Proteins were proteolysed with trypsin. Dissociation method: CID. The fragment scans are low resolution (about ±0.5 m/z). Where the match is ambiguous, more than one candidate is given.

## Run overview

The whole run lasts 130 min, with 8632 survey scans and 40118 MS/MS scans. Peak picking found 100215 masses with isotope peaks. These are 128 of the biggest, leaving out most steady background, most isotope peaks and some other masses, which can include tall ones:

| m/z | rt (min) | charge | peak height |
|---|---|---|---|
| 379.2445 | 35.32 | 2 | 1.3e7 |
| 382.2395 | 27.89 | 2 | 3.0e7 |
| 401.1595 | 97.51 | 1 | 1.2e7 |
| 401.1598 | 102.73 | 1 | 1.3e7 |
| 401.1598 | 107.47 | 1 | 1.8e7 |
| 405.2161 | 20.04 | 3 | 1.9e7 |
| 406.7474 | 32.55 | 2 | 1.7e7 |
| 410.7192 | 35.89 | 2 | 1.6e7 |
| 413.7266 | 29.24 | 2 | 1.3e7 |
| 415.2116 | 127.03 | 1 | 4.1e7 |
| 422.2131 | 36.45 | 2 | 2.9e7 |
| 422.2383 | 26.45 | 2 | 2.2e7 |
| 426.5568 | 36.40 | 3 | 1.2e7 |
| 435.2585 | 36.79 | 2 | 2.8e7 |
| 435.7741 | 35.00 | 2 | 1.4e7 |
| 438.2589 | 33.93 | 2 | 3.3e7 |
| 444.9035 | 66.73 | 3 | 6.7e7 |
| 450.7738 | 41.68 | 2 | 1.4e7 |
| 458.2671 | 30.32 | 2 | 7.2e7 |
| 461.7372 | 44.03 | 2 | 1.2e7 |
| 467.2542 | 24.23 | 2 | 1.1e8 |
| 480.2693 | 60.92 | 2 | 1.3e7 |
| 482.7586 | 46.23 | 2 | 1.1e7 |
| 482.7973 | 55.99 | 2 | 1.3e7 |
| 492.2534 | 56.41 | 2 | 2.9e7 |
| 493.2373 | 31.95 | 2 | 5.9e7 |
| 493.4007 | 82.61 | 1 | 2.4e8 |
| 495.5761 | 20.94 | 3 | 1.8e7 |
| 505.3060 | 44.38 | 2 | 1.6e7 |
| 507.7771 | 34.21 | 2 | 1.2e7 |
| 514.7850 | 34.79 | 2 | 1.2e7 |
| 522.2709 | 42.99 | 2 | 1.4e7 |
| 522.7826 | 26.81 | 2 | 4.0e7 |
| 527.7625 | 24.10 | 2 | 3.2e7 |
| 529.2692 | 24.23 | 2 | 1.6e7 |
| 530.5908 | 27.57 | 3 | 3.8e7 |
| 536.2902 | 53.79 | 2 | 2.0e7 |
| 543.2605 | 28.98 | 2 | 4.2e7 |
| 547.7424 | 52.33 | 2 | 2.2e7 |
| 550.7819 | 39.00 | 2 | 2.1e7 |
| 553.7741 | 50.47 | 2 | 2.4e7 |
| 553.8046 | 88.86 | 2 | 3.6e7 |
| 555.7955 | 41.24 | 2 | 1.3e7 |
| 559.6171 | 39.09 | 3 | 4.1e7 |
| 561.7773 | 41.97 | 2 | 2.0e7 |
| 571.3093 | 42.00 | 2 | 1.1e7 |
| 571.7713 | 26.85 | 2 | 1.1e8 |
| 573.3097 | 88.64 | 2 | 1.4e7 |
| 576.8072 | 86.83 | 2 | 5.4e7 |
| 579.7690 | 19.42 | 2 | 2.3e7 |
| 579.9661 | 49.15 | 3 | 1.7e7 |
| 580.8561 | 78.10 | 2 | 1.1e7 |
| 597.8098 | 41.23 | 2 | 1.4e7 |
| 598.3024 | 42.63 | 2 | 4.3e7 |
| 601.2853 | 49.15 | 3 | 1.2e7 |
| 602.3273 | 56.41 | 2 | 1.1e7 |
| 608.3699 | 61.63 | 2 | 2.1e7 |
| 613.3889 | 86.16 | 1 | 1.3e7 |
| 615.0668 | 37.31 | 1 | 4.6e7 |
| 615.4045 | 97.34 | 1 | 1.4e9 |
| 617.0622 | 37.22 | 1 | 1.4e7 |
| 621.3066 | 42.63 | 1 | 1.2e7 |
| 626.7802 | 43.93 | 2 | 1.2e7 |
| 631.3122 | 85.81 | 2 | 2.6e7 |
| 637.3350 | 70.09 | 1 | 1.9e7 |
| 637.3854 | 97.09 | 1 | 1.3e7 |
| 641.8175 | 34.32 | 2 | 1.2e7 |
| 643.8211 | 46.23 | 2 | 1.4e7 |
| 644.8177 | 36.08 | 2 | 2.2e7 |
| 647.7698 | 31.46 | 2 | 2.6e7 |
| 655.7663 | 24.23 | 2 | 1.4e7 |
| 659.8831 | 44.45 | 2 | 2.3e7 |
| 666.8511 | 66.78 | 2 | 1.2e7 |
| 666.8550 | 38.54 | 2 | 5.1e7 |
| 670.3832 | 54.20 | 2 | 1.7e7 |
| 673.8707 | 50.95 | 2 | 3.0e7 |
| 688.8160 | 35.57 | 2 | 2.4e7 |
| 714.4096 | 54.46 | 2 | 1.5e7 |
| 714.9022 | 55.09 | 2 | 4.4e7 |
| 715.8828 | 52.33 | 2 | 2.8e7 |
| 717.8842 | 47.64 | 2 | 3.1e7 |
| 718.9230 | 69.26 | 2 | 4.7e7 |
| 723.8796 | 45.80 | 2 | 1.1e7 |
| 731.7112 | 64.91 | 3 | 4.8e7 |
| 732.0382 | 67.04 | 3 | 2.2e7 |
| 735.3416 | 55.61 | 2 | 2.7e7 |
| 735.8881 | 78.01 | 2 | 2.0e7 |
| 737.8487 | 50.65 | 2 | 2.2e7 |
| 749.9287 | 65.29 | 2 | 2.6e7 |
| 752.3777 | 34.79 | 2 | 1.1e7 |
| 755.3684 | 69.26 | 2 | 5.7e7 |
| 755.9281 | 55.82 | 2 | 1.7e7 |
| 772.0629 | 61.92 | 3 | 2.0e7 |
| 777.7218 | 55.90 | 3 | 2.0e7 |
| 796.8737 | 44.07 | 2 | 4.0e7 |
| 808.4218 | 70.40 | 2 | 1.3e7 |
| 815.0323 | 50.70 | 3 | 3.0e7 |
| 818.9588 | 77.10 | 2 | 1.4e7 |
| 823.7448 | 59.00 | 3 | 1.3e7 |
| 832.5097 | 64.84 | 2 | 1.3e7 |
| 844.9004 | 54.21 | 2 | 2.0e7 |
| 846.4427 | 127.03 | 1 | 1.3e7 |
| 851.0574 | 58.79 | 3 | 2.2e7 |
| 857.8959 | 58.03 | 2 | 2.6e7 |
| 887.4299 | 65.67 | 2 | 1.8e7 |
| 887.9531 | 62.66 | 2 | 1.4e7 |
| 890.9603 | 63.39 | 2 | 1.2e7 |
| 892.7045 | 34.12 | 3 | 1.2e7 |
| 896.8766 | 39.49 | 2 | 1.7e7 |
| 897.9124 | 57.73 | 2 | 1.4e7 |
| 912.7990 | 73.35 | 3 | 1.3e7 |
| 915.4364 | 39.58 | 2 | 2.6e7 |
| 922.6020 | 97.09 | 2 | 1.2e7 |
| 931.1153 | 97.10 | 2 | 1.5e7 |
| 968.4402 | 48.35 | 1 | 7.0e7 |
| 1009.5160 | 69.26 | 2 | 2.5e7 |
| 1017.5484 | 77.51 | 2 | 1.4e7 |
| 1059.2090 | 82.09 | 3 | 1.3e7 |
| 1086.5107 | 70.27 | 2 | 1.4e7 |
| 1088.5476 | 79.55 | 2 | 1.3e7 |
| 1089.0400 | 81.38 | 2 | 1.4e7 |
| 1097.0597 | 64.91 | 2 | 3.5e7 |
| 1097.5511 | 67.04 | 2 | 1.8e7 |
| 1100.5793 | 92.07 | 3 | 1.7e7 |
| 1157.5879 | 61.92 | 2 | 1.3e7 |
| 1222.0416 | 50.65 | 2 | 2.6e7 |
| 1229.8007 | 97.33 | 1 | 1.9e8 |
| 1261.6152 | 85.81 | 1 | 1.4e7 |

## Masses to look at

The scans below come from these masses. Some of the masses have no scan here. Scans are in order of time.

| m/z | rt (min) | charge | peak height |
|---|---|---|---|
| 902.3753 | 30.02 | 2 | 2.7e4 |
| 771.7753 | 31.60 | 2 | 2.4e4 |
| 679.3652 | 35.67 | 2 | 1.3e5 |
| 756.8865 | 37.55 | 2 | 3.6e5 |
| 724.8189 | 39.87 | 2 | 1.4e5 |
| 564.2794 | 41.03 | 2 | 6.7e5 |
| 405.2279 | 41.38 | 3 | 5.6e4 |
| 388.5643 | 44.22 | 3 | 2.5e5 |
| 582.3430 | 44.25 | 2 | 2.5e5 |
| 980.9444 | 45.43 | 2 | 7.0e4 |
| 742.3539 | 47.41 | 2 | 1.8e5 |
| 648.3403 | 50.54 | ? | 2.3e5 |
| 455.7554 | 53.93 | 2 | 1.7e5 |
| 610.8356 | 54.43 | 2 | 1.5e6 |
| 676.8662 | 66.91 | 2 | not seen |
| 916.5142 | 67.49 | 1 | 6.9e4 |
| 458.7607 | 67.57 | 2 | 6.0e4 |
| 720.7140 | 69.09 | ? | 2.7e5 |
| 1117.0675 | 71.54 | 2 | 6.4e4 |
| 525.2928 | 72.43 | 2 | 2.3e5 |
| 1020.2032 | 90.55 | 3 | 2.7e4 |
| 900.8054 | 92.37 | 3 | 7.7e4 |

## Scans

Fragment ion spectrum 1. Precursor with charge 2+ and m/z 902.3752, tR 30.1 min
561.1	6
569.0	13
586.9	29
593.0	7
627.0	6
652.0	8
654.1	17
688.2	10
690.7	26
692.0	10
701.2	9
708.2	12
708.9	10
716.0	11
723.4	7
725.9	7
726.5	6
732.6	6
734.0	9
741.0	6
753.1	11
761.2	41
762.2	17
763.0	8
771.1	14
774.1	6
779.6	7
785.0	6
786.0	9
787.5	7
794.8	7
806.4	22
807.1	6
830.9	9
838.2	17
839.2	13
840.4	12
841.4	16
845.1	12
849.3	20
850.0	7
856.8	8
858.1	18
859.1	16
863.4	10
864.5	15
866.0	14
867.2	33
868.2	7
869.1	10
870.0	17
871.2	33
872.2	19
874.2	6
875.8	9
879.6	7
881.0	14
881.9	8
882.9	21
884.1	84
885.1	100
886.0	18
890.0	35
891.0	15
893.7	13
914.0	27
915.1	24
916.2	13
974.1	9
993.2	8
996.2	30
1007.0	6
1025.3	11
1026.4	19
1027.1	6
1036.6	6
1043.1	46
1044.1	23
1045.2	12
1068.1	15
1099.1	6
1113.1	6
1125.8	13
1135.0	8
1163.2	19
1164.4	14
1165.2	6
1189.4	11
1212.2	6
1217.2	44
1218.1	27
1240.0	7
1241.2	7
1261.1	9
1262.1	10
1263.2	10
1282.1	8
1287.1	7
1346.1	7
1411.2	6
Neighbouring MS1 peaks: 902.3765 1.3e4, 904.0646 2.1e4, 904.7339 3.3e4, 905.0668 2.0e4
Top candidate: EEAEQPTEEPAAEEASS (moderate, 65%)
Assignments: [(569.0, "b5-H2O"), (586.9, "b5"), (593.0, "y6"), (761.2, "y8"), (762.2, "y8 isotope"), (785.0, "b7"), (890.0, "y9"), (891.0, "y9 isotope"), (914.0, "b8"), (1043.1, "b9"), (1044.1, "b9 isotope"), (1217.2, "y12"), (1218.1, "y12 isotope"), (1282.1, "b12"), (1411.2, "b13")]

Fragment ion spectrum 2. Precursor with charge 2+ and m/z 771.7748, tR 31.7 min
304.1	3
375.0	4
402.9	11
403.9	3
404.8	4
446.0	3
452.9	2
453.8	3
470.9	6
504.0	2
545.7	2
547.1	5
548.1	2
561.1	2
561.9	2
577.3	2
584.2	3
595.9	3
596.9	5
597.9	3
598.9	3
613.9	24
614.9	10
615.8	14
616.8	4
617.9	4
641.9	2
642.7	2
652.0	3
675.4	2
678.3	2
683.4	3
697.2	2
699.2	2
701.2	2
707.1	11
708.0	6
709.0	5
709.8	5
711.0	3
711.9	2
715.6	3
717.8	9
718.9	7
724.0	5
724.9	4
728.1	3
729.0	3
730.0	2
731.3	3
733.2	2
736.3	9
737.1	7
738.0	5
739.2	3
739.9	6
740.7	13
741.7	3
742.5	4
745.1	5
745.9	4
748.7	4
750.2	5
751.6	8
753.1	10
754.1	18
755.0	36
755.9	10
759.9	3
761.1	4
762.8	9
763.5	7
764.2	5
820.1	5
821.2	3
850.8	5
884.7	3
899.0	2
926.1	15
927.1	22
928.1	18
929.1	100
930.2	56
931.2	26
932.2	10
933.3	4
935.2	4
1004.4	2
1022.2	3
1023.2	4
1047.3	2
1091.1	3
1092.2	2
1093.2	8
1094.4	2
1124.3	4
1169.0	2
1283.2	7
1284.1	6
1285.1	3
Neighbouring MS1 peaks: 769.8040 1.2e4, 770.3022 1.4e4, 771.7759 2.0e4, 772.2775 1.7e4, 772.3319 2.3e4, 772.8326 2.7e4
Top candidate: unidentified

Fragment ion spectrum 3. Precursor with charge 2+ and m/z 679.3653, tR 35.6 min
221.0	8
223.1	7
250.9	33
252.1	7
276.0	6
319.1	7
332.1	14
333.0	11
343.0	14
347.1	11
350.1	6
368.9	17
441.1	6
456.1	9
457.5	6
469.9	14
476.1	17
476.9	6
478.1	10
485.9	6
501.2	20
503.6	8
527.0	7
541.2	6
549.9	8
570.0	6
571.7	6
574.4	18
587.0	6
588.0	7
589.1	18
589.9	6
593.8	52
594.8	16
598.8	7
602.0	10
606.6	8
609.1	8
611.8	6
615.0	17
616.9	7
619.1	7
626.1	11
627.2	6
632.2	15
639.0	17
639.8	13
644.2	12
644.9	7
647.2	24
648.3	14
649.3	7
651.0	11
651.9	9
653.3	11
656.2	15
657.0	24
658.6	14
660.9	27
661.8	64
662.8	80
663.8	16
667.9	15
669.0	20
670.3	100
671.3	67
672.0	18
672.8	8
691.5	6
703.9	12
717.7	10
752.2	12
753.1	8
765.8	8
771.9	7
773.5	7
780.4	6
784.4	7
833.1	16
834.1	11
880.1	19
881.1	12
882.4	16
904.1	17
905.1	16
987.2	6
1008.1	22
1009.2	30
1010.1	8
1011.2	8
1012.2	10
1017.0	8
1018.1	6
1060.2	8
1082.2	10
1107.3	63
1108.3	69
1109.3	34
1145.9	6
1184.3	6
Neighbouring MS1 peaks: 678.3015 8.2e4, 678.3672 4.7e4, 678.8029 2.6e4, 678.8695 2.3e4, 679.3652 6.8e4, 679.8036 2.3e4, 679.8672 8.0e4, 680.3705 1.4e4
Top candidate: HLVQQYLEATR (very strong, 99%)
Assignments: [(250.9, "b2"), (276.0, "y2"), (347.1, "y3"), (350.1, "b3"), (476.1, "y4"), (476.9, "y4 isotope"), (478.1, "b4"), (588.0, "b5-H2O"), (589.1, "y5"), (589.9, "y5 isotope"), (670.3, "precursor-H2O^2"), (752.2, "y6"), (880.1, "y7"), (881.1, "y7 isotope"), (882.4, "b7"), (1008.1, "y8"), (1082.2, "b9"), (1107.3, "y9")]

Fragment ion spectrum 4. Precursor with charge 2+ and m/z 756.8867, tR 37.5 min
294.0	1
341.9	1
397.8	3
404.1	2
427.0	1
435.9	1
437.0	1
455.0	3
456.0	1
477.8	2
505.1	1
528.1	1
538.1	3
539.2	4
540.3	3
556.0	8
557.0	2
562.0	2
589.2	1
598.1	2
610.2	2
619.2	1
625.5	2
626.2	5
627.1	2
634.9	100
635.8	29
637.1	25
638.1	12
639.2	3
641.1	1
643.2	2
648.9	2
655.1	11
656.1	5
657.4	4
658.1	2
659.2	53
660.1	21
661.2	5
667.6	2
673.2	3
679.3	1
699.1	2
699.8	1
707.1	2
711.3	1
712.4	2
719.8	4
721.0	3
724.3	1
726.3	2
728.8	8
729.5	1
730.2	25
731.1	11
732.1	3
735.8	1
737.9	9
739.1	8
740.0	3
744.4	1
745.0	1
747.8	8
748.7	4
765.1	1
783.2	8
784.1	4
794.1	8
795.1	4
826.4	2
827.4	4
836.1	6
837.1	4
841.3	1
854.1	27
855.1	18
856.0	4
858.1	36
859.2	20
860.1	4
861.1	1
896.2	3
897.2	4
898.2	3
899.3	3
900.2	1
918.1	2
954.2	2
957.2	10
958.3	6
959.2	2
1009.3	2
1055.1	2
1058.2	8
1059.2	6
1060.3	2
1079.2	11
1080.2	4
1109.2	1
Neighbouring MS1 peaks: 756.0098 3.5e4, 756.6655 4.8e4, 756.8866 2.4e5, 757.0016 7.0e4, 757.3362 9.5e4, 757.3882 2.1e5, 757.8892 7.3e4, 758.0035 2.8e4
Top candidate: DEPLTVQAPGTQTR (very strong, 99%)
Assignments: [(404.1, "y3"), (455.0, "b4"), (456.0, "b4 isotope"), (538.1, "b5-H2O"), (556.0, "b5"), (557.0, "b5 isotope"), (634.9, "y12^2"), (637.1, "b6-H2O"), (638.1, "b6-H2O isotope"), (655.1, "b6"), (656.1, "b6 isotope"), (659.2, "y6"), (660.1, "y6 isotope"), (730.2, "y7"), (731.1, "y7 isotope"), (747.8, "precursor-H2O^2"), (783.2, "b7"), (784.1, "b7 isotope"), (836.1, "b8-H2O"), (854.1, "b8"), (855.1, "b8 isotope"), (858.1, "y8"), (859.2, "y8 isotope"), (957.2, "y9"), (958.3, "y9 isotope")]

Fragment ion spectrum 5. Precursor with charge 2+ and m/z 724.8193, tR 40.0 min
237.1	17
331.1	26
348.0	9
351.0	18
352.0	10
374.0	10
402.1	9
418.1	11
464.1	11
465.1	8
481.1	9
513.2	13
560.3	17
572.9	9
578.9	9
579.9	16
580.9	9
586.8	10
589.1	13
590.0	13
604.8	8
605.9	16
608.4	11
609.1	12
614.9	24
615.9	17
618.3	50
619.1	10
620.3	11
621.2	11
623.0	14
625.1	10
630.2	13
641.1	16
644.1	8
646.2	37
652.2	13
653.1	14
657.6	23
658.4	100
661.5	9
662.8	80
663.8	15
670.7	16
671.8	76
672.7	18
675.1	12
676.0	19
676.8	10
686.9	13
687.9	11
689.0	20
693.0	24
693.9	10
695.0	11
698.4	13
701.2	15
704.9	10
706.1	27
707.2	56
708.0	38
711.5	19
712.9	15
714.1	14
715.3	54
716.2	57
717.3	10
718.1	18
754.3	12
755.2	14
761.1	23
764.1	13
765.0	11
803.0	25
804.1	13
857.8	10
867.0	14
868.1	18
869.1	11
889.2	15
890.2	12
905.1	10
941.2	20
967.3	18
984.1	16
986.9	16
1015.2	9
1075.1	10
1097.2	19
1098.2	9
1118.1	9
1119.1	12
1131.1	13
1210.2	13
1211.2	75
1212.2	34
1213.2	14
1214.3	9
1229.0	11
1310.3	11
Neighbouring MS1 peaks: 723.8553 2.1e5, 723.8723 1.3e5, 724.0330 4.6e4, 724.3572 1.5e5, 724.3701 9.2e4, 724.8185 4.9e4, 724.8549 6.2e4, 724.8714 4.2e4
Top candidate: VNC[Carbamidomethyl]WQDPMSPSK (very strong, 99%)
Assignments: [(331.1, "y3"), (374.0, "b3"), (418.1, "y4"), (618.3, "y10^2"), (646.2, "y6"), (761.1, "y7"), (803.0, "b6"), (804.1, "b6 isotope"), (889.2, "y8")]

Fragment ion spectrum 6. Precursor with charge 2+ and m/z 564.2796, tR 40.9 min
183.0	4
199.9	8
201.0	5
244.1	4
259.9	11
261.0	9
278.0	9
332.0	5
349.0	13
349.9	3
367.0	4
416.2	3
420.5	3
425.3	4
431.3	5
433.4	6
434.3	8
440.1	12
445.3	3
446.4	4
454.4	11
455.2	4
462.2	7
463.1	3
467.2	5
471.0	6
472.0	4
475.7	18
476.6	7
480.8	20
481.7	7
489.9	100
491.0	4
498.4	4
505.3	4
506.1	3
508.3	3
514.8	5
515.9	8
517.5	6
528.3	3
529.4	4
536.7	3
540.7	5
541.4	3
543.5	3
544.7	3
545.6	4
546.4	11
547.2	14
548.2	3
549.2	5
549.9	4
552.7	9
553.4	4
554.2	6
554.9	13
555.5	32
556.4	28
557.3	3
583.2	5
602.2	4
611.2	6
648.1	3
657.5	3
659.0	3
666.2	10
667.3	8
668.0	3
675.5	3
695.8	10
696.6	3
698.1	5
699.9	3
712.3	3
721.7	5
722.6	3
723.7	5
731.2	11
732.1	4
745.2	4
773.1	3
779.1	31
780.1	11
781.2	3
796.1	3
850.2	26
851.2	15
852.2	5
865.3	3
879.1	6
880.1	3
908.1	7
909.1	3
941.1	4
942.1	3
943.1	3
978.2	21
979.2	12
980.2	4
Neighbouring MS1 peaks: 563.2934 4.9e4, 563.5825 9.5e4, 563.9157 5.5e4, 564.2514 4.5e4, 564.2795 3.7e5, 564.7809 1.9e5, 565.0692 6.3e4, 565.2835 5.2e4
Top candidate: VSGGDHILAQM (very strong, 99%)
Assignments: [(259.9, "y2-H2O"), (278.0, "y2"), (349.0, "y3"), (489.9, "b10^2"), (555.5, "precursor-H2O^2"), (648.1, "b7-H2O"), (666.2, "b7"), (779.1, "b8"), (780.1, "b8 isotope"), (850.2, "b9"), (851.2, "b9 isotope"), (978.2, "b10"), (979.2, "b10 isotope")]

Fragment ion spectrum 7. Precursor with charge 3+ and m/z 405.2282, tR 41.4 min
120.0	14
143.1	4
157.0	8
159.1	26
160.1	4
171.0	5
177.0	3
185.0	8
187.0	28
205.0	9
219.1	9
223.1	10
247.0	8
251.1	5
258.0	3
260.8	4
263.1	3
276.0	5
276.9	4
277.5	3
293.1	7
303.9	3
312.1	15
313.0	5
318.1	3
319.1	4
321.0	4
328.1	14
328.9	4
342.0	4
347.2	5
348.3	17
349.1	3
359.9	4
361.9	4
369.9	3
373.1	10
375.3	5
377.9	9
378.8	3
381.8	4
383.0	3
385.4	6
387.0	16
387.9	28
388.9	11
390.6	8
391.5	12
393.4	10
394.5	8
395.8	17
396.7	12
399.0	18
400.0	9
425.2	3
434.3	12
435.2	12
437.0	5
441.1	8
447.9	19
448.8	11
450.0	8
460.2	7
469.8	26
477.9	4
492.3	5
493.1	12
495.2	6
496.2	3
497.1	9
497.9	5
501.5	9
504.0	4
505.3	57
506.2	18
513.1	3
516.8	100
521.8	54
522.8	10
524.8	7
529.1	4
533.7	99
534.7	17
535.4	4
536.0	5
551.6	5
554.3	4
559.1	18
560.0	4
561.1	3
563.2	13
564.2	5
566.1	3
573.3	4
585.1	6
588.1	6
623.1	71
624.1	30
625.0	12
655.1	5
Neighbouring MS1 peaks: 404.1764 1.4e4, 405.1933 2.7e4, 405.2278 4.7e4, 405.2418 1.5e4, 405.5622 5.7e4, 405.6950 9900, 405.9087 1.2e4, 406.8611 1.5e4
Top candidate: FGAAIVTLEHR (very strong, 99%)
Assignments: [(120.0, "immonium F"), (187.0, "b2-H2O"), (205.0, "b2"), (312.1, "y2"), (328.1, "y5^2"), (347.2, "b4"), (377.9, "y6^2"), (434.3, "y7^2"), (441.1, "y3"), (460.2, "b5"), (469.8, "y8^2"), (505.3, "y9^2"), (533.7, "y10^2"), (554.3, "y4")]

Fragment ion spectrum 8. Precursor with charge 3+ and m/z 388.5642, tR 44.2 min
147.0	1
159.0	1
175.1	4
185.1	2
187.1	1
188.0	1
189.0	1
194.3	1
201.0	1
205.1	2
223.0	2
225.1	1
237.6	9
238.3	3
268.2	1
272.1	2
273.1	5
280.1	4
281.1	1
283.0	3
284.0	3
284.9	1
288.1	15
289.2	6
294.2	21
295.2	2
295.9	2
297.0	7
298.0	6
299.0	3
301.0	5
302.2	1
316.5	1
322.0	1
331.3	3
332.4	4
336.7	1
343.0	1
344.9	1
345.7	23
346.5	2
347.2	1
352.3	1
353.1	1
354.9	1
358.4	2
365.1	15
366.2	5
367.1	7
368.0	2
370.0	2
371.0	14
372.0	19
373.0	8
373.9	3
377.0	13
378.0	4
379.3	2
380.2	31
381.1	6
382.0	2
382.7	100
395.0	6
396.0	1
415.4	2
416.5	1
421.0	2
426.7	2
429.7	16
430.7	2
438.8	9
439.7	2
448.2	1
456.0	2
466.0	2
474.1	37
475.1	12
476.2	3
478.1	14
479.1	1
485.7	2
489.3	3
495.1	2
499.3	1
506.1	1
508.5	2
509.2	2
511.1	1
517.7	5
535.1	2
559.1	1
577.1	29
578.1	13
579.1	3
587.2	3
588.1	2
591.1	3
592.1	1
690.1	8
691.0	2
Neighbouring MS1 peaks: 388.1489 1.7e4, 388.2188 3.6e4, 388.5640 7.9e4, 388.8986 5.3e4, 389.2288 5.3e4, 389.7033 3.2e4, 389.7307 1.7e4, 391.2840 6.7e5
Top candidate: KFETALSVLR (strong, 95%)
Assignments: [(175.1, "y1"), (237.6, "y4^2"), (288.1, "y2"), (294.2, "y5^2"), (345.7, "b6^2"), (371.0, "y7-H2O^2"), (377.0, "a3"), (380.2, "y7^2"), (382.7, "precursor-H2O^3"), (429.7, "b8-H2O^2"), (438.8, "b8^2"), (474.1, "y4"), (475.1, "y4 isotope"), (478.1, "a4"), (577.1, "b5"), (578.1, "b5 isotope"), (587.2, "y5"), (588.1, "y5 isotope"), (690.1, "b6"), (691.0, "b6 isotope")]

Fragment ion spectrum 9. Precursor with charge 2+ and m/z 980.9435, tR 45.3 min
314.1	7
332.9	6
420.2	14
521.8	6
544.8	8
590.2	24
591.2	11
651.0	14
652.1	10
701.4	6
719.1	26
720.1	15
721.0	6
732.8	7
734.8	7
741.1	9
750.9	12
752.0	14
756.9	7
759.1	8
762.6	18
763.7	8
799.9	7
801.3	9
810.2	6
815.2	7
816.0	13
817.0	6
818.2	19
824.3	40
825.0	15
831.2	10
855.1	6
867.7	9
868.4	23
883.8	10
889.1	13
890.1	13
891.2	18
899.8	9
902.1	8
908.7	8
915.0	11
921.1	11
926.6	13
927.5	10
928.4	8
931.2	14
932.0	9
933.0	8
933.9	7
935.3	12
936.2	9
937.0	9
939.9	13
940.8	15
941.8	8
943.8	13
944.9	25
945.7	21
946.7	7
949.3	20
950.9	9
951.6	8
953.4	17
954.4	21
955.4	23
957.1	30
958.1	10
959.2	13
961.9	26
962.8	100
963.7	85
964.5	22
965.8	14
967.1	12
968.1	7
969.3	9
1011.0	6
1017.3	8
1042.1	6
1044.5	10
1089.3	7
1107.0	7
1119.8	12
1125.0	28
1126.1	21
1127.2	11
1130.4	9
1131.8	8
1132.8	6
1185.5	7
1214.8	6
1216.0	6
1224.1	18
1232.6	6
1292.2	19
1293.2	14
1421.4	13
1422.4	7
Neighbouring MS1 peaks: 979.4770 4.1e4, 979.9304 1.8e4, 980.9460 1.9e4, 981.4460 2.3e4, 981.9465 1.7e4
Top candidate: EPSPEEC[Carbamidomethyl]DQAVEGLSSVK (very strong, 99%)
Assignments: [(314.1, "b3"), (332.9, "y3"), (420.2, "y4"), (590.2, "y6"), (591.2, "y6 isotope"), (651.0, "b6-H2O"), (719.1, "y7"), (720.1, "y7 isotope"), (818.2, "y8"), (824.3, "y15^2"), (867.7, "y16^2"), (889.1, "y9"), (1017.3, "y10"), (1421.4, "y13"), (1422.4, "y13 isotope")]

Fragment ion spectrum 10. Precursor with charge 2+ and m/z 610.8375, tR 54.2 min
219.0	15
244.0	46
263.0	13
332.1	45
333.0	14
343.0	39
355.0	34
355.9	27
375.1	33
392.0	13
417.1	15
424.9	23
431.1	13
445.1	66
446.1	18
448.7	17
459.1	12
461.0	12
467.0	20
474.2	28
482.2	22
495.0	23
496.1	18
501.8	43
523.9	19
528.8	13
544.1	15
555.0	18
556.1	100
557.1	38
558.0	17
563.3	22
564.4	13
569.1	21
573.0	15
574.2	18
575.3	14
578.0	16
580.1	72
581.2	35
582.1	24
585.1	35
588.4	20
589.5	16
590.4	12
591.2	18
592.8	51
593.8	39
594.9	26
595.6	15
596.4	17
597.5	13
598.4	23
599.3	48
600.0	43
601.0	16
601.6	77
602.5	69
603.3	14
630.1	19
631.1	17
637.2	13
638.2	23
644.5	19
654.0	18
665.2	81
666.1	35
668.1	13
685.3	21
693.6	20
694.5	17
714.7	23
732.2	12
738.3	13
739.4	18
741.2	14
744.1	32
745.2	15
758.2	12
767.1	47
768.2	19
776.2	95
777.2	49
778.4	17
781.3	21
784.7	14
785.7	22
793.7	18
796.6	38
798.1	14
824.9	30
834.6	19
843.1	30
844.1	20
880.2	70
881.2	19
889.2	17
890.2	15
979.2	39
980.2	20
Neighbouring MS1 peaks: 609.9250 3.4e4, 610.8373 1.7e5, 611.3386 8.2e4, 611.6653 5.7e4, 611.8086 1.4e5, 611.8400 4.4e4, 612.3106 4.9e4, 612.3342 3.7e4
Top candidate: AFLLYGPPGTGK (weak, 55%)
Assignments: [(219.0, "b2"), (332.1, "b3"), (417.1, "a4"), (445.1, "b4"), (446.1, "b4 isotope"), (459.1, "y5"), (501.8, "y10^2"), (556.1, "y6"), (557.1, "y6 isotope"), (601.6, "precursor-H2O^2"), (665.2, "b6"), (666.1, "b6 isotope"), (776.2, "y8"), (777.2, "y8 isotope"), (889.2, "y9")]

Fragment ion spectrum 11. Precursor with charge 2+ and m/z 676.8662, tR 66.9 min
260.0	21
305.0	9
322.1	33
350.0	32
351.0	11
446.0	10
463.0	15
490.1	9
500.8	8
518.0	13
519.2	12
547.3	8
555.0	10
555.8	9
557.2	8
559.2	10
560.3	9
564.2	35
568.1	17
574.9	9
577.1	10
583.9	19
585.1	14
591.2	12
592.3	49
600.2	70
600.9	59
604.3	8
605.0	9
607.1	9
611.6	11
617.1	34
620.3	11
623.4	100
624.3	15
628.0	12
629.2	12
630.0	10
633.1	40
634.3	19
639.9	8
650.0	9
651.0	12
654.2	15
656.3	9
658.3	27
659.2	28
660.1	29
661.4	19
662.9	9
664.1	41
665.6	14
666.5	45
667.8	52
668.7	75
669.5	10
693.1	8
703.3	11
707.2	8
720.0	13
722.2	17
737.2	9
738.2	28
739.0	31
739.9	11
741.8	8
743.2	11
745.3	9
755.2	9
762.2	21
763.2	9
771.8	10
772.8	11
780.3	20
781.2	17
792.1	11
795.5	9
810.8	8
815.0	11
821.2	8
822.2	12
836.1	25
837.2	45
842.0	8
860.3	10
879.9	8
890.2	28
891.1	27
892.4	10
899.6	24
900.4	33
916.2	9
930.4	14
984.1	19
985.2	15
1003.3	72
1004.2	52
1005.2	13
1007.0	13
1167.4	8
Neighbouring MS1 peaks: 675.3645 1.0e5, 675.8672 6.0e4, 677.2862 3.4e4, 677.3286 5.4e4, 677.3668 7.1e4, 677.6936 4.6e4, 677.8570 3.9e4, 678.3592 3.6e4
Top candidate: WYLQEPLYLK (very strong, 99%)
Assignments: [(260.0, "y2"), (322.1, "a2"), (350.0, "b2"), (351.0, "b2 isotope"), (463.0, "b3"), (591.2, "b4"), (633.1, "y5"), (634.3, "y5 isotope"), (667.8, "precursor-H2O^2"), (720.0, "b5"), (762.2, "y6"), (763.2, "y6 isotope"), (890.2, "y7"), (930.4, "b7"), (1003.3, "y8"), (1004.2, "y8 isotope")]

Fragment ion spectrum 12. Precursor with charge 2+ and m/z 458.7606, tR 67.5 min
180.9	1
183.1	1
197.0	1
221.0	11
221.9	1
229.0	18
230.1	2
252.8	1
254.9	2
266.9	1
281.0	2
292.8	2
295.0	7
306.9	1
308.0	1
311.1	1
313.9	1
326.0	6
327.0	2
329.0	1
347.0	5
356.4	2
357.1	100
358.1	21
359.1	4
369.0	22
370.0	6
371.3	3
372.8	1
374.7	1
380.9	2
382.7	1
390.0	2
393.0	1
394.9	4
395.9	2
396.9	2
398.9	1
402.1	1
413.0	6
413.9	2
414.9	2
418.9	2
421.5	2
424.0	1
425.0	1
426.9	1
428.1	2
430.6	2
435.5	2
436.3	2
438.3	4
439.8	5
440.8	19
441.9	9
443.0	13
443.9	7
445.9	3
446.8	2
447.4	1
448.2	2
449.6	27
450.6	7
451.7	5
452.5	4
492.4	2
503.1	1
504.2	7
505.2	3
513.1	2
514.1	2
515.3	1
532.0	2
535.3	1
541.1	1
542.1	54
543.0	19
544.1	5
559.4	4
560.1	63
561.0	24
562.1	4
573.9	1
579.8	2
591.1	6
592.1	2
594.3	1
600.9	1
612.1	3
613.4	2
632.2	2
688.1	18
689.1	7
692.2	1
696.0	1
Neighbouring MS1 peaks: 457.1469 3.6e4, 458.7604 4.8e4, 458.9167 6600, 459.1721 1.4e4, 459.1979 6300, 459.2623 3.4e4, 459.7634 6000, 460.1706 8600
Top candidate: [Gln->pyro-Glu]-QLTSFKPL (strong, 85%)
Assignments: [(229.0, "y2"), (326.0, "b3"), (357.1, "y3"), (358.1, "y3 isotope"), (413.0, "b4"), (413.9, "b4 isotope"), (449.6, "precursor-H2O^2"), (504.2, "y4"), (505.2, "y4 isotope"), (542.1, "b5-H2O"), (543.0, "b5-H2O isotope"), (560.1, "b5"), (561.0, "b5 isotope"), (591.1, "y5"), (592.1, "y5 isotope"), (688.1, "b6"), (689.1, "b6 isotope")]

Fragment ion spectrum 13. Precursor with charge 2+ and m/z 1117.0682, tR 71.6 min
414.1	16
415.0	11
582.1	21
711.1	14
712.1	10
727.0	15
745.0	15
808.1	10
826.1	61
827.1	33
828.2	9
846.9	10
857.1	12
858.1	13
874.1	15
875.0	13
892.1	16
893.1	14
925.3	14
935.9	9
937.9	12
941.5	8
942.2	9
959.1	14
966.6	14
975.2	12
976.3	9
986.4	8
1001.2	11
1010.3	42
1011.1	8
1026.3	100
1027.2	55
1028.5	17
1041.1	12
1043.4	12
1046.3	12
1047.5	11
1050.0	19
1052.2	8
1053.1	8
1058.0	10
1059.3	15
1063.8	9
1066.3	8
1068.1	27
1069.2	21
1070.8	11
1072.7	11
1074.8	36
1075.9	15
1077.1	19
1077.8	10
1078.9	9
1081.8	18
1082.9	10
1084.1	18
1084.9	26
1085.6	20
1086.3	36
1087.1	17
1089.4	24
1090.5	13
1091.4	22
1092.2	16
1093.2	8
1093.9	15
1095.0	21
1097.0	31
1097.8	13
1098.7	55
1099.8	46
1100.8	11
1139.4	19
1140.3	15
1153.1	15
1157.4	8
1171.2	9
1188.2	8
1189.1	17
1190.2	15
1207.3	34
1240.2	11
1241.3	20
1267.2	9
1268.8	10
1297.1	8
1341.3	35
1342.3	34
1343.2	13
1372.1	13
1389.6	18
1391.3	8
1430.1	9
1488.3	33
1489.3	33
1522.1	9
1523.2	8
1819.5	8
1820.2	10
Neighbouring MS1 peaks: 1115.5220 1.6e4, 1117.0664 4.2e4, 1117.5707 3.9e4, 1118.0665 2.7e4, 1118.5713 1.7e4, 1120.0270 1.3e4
Top candidate: VDTNSN[Deamidated]LFTTITVDEPAPGLK (weak, 55%); else VDTN[Deamidated]SNLFTTITVDEPAPGLK (weak, 40%)
Assignments for the first candidate: [(414.1, "y4"), (582.1, "y6"), (711.1, "y7"), (745.0, "b7"), (826.1, "y8"), (827.1, "y8 isotope"), (874.1, "b8-H2O"), (892.1, "b8"), (925.3, "y9"), (975.2, "b9-H2O"), (976.3, "b9-H2O isotope"), (1010.3, "y19^2"), (1026.3, "y10"), (1027.2, "y10 isotope"), (1066.3, "a10"), (1139.4, "y11"), (1140.3, "y11 isotope"), (1207.3, "b11"), (1341.3, "y13"), (1342.3, "y13 isotope"), (1819.5, "b17")]

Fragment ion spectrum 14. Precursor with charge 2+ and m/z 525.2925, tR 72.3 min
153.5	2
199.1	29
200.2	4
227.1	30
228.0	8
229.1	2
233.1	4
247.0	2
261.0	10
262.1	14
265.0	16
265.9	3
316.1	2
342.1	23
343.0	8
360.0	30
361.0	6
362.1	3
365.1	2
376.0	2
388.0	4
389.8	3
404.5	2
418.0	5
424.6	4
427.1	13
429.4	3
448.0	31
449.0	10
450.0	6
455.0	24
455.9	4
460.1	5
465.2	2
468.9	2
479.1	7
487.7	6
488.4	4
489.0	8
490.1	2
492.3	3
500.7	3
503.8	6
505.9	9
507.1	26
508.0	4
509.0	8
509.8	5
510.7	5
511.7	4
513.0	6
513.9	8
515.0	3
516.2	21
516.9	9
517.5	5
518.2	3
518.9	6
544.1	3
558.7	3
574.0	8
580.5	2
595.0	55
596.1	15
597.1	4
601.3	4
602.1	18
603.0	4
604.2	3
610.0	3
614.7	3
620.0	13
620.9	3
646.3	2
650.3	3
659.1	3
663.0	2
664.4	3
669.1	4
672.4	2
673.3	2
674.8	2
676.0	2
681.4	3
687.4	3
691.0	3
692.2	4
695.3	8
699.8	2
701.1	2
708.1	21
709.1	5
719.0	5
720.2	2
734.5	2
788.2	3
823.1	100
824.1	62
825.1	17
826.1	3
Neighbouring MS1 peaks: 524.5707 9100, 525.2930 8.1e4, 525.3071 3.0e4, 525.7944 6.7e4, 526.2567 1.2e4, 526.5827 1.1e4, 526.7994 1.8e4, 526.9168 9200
Top candidate: LLDLFWSR (very strong, 99%)
Assignments: [(199.1, "a2"), (227.1, "b2"), (262.1, "y2"), (342.1, "b3"), (427.1, "a4"), (448.0, "y3"), (449.0, "y3 isotope"), (455.0, "b4"), (455.9, "b4 isotope"), (516.2, "precursor-H2O^2"), (595.0, "y4"), (596.1, "y4 isotope"), (602.1, "b5"), (603.0, "b5 isotope"), (708.1, "y5"), (709.1, "y5 isotope"), (788.2, "b6"), (823.1, "y6"), (824.1, "y6 isotope")]

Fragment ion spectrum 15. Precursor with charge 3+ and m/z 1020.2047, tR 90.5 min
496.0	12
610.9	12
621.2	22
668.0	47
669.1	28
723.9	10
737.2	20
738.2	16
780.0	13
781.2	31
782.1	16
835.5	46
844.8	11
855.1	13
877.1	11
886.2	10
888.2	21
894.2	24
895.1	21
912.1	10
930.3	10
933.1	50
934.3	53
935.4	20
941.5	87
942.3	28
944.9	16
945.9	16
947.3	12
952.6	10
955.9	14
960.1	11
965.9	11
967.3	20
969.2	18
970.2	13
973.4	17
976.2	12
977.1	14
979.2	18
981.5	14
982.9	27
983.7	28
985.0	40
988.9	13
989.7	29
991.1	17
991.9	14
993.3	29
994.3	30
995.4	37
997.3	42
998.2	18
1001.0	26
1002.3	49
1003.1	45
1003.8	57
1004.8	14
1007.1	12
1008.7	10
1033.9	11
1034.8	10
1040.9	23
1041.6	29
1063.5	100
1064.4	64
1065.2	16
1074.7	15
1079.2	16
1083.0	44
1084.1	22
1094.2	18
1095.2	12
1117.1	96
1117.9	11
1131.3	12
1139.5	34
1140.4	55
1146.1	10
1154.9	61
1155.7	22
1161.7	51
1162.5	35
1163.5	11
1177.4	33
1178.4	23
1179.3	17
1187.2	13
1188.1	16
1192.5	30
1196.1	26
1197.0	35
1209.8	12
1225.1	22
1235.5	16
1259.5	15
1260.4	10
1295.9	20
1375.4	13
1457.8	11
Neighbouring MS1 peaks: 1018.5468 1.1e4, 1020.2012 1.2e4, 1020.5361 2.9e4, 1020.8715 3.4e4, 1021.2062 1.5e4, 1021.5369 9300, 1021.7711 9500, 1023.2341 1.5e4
Top candidate: ILSRPGIPVPFPDPAEDYTVLIGDWYK (strong, 90%)
Assignments: [(496.0, "y3"), (610.9, "y4"), (668.0, "y5"), (737.2, "b7"), (781.2, "y6"), (782.1, "y6 isotope"), (835.5, "y14^2"), (894.2, "y7"), (941.5, "y16^2"), (982.9, "b18^2"), (993.3, "y8"), (1063.5, "y18^2"), (1083.0, "b20^2"), (1094.2, "y9"), (1095.2, "y9 isotope"), (1139.5, "b21^2"), (1161.7, "y20^2"), (1177.4, "b11"), (1178.4, "b11 isotope"), (1196.1, "b22^2")]

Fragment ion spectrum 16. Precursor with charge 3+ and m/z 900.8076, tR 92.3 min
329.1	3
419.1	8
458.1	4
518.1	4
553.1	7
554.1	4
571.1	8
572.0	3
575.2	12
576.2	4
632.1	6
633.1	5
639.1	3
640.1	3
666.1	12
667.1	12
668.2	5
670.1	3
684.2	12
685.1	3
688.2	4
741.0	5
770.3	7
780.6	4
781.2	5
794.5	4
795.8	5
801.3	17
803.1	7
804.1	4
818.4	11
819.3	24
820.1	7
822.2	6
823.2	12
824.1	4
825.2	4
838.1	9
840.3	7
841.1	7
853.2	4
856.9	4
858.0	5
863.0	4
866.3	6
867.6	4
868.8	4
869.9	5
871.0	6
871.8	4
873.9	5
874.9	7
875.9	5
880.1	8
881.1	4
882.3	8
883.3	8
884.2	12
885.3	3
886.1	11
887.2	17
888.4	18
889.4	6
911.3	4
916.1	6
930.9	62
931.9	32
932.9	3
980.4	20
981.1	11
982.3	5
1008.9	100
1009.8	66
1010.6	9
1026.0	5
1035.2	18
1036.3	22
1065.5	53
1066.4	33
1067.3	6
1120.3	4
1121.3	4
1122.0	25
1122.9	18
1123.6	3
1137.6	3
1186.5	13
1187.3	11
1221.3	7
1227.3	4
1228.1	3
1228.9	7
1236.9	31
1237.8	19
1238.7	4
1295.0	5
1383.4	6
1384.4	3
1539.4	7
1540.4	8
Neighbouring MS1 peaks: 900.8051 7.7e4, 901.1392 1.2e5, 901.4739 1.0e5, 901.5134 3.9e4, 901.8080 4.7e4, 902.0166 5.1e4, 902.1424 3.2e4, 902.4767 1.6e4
Top candidate: LNTEILGVSVDSVFSHLAWIQTDR (strong, 85%); else LNTEILGVSVDSVFSHLAWVQTER (very weak, 10%)
Assignments for the first candidate: [(329.1, "b3"), (458.1, "b4"), (684.2, "b6"), (685.1, "b6 isotope"), (780.6, "y13^2"), (801.3, "y6-NH3"), (818.4, "y6"), (819.3, "y22-H2O^3"), (838.1, "y14^2"), (930.9, "y16^2"), (980.4, "y17^2"), (1008.9, "y18^2"), (1035.2, "b19^2"), (1065.5, "y19^2"), (1122.0, "y20^2"), (1123.6, "b11-H2O"), (1186.5, "y21^2"), (1236.9, "y22^2")]

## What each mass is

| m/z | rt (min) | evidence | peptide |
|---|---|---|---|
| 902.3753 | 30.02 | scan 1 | EEAEQPTEEPAAEEASS (uncertain) |
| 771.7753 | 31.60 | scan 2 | unassigned |
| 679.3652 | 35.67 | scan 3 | HLVQQYLEATR |
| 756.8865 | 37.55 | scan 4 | DEPLTVQAPGTQTR |
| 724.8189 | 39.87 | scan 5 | VNC[Carbamidomethyl]WQDPMSPSK |
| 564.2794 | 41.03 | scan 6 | VSGGDHILAQM |
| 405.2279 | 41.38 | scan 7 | FGAAIVTLEHR |
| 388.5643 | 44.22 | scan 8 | KFETALSVLR |
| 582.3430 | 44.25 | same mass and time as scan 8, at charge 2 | KFETALSVLR |
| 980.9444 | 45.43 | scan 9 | EPSPEEC[Carbamidomethyl]DQAVEGLSSVK |
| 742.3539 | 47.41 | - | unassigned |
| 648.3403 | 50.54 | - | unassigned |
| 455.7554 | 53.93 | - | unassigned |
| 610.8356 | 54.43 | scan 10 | AFLLYGPPGTGK (uncertain) |
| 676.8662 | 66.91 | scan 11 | WYLQEPLYLK |
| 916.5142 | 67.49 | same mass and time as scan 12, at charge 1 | [Gln->pyro-Glu]-QLTSFKPL |
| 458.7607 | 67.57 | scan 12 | [Gln->pyro-Glu]-QLTSFKPL |
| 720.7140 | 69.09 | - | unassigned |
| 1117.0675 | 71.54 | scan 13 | VDTNSN[Deamidated]LFTTITVDEPAPGLK (site uncertain) |
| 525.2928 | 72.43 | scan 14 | LLDLFWSR |
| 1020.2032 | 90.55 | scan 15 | ILSRPGIPVPFPDPAEDYTVLIGDWYK |
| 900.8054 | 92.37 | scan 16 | LNTEILGVSVDSVFSHLAWIQTDR |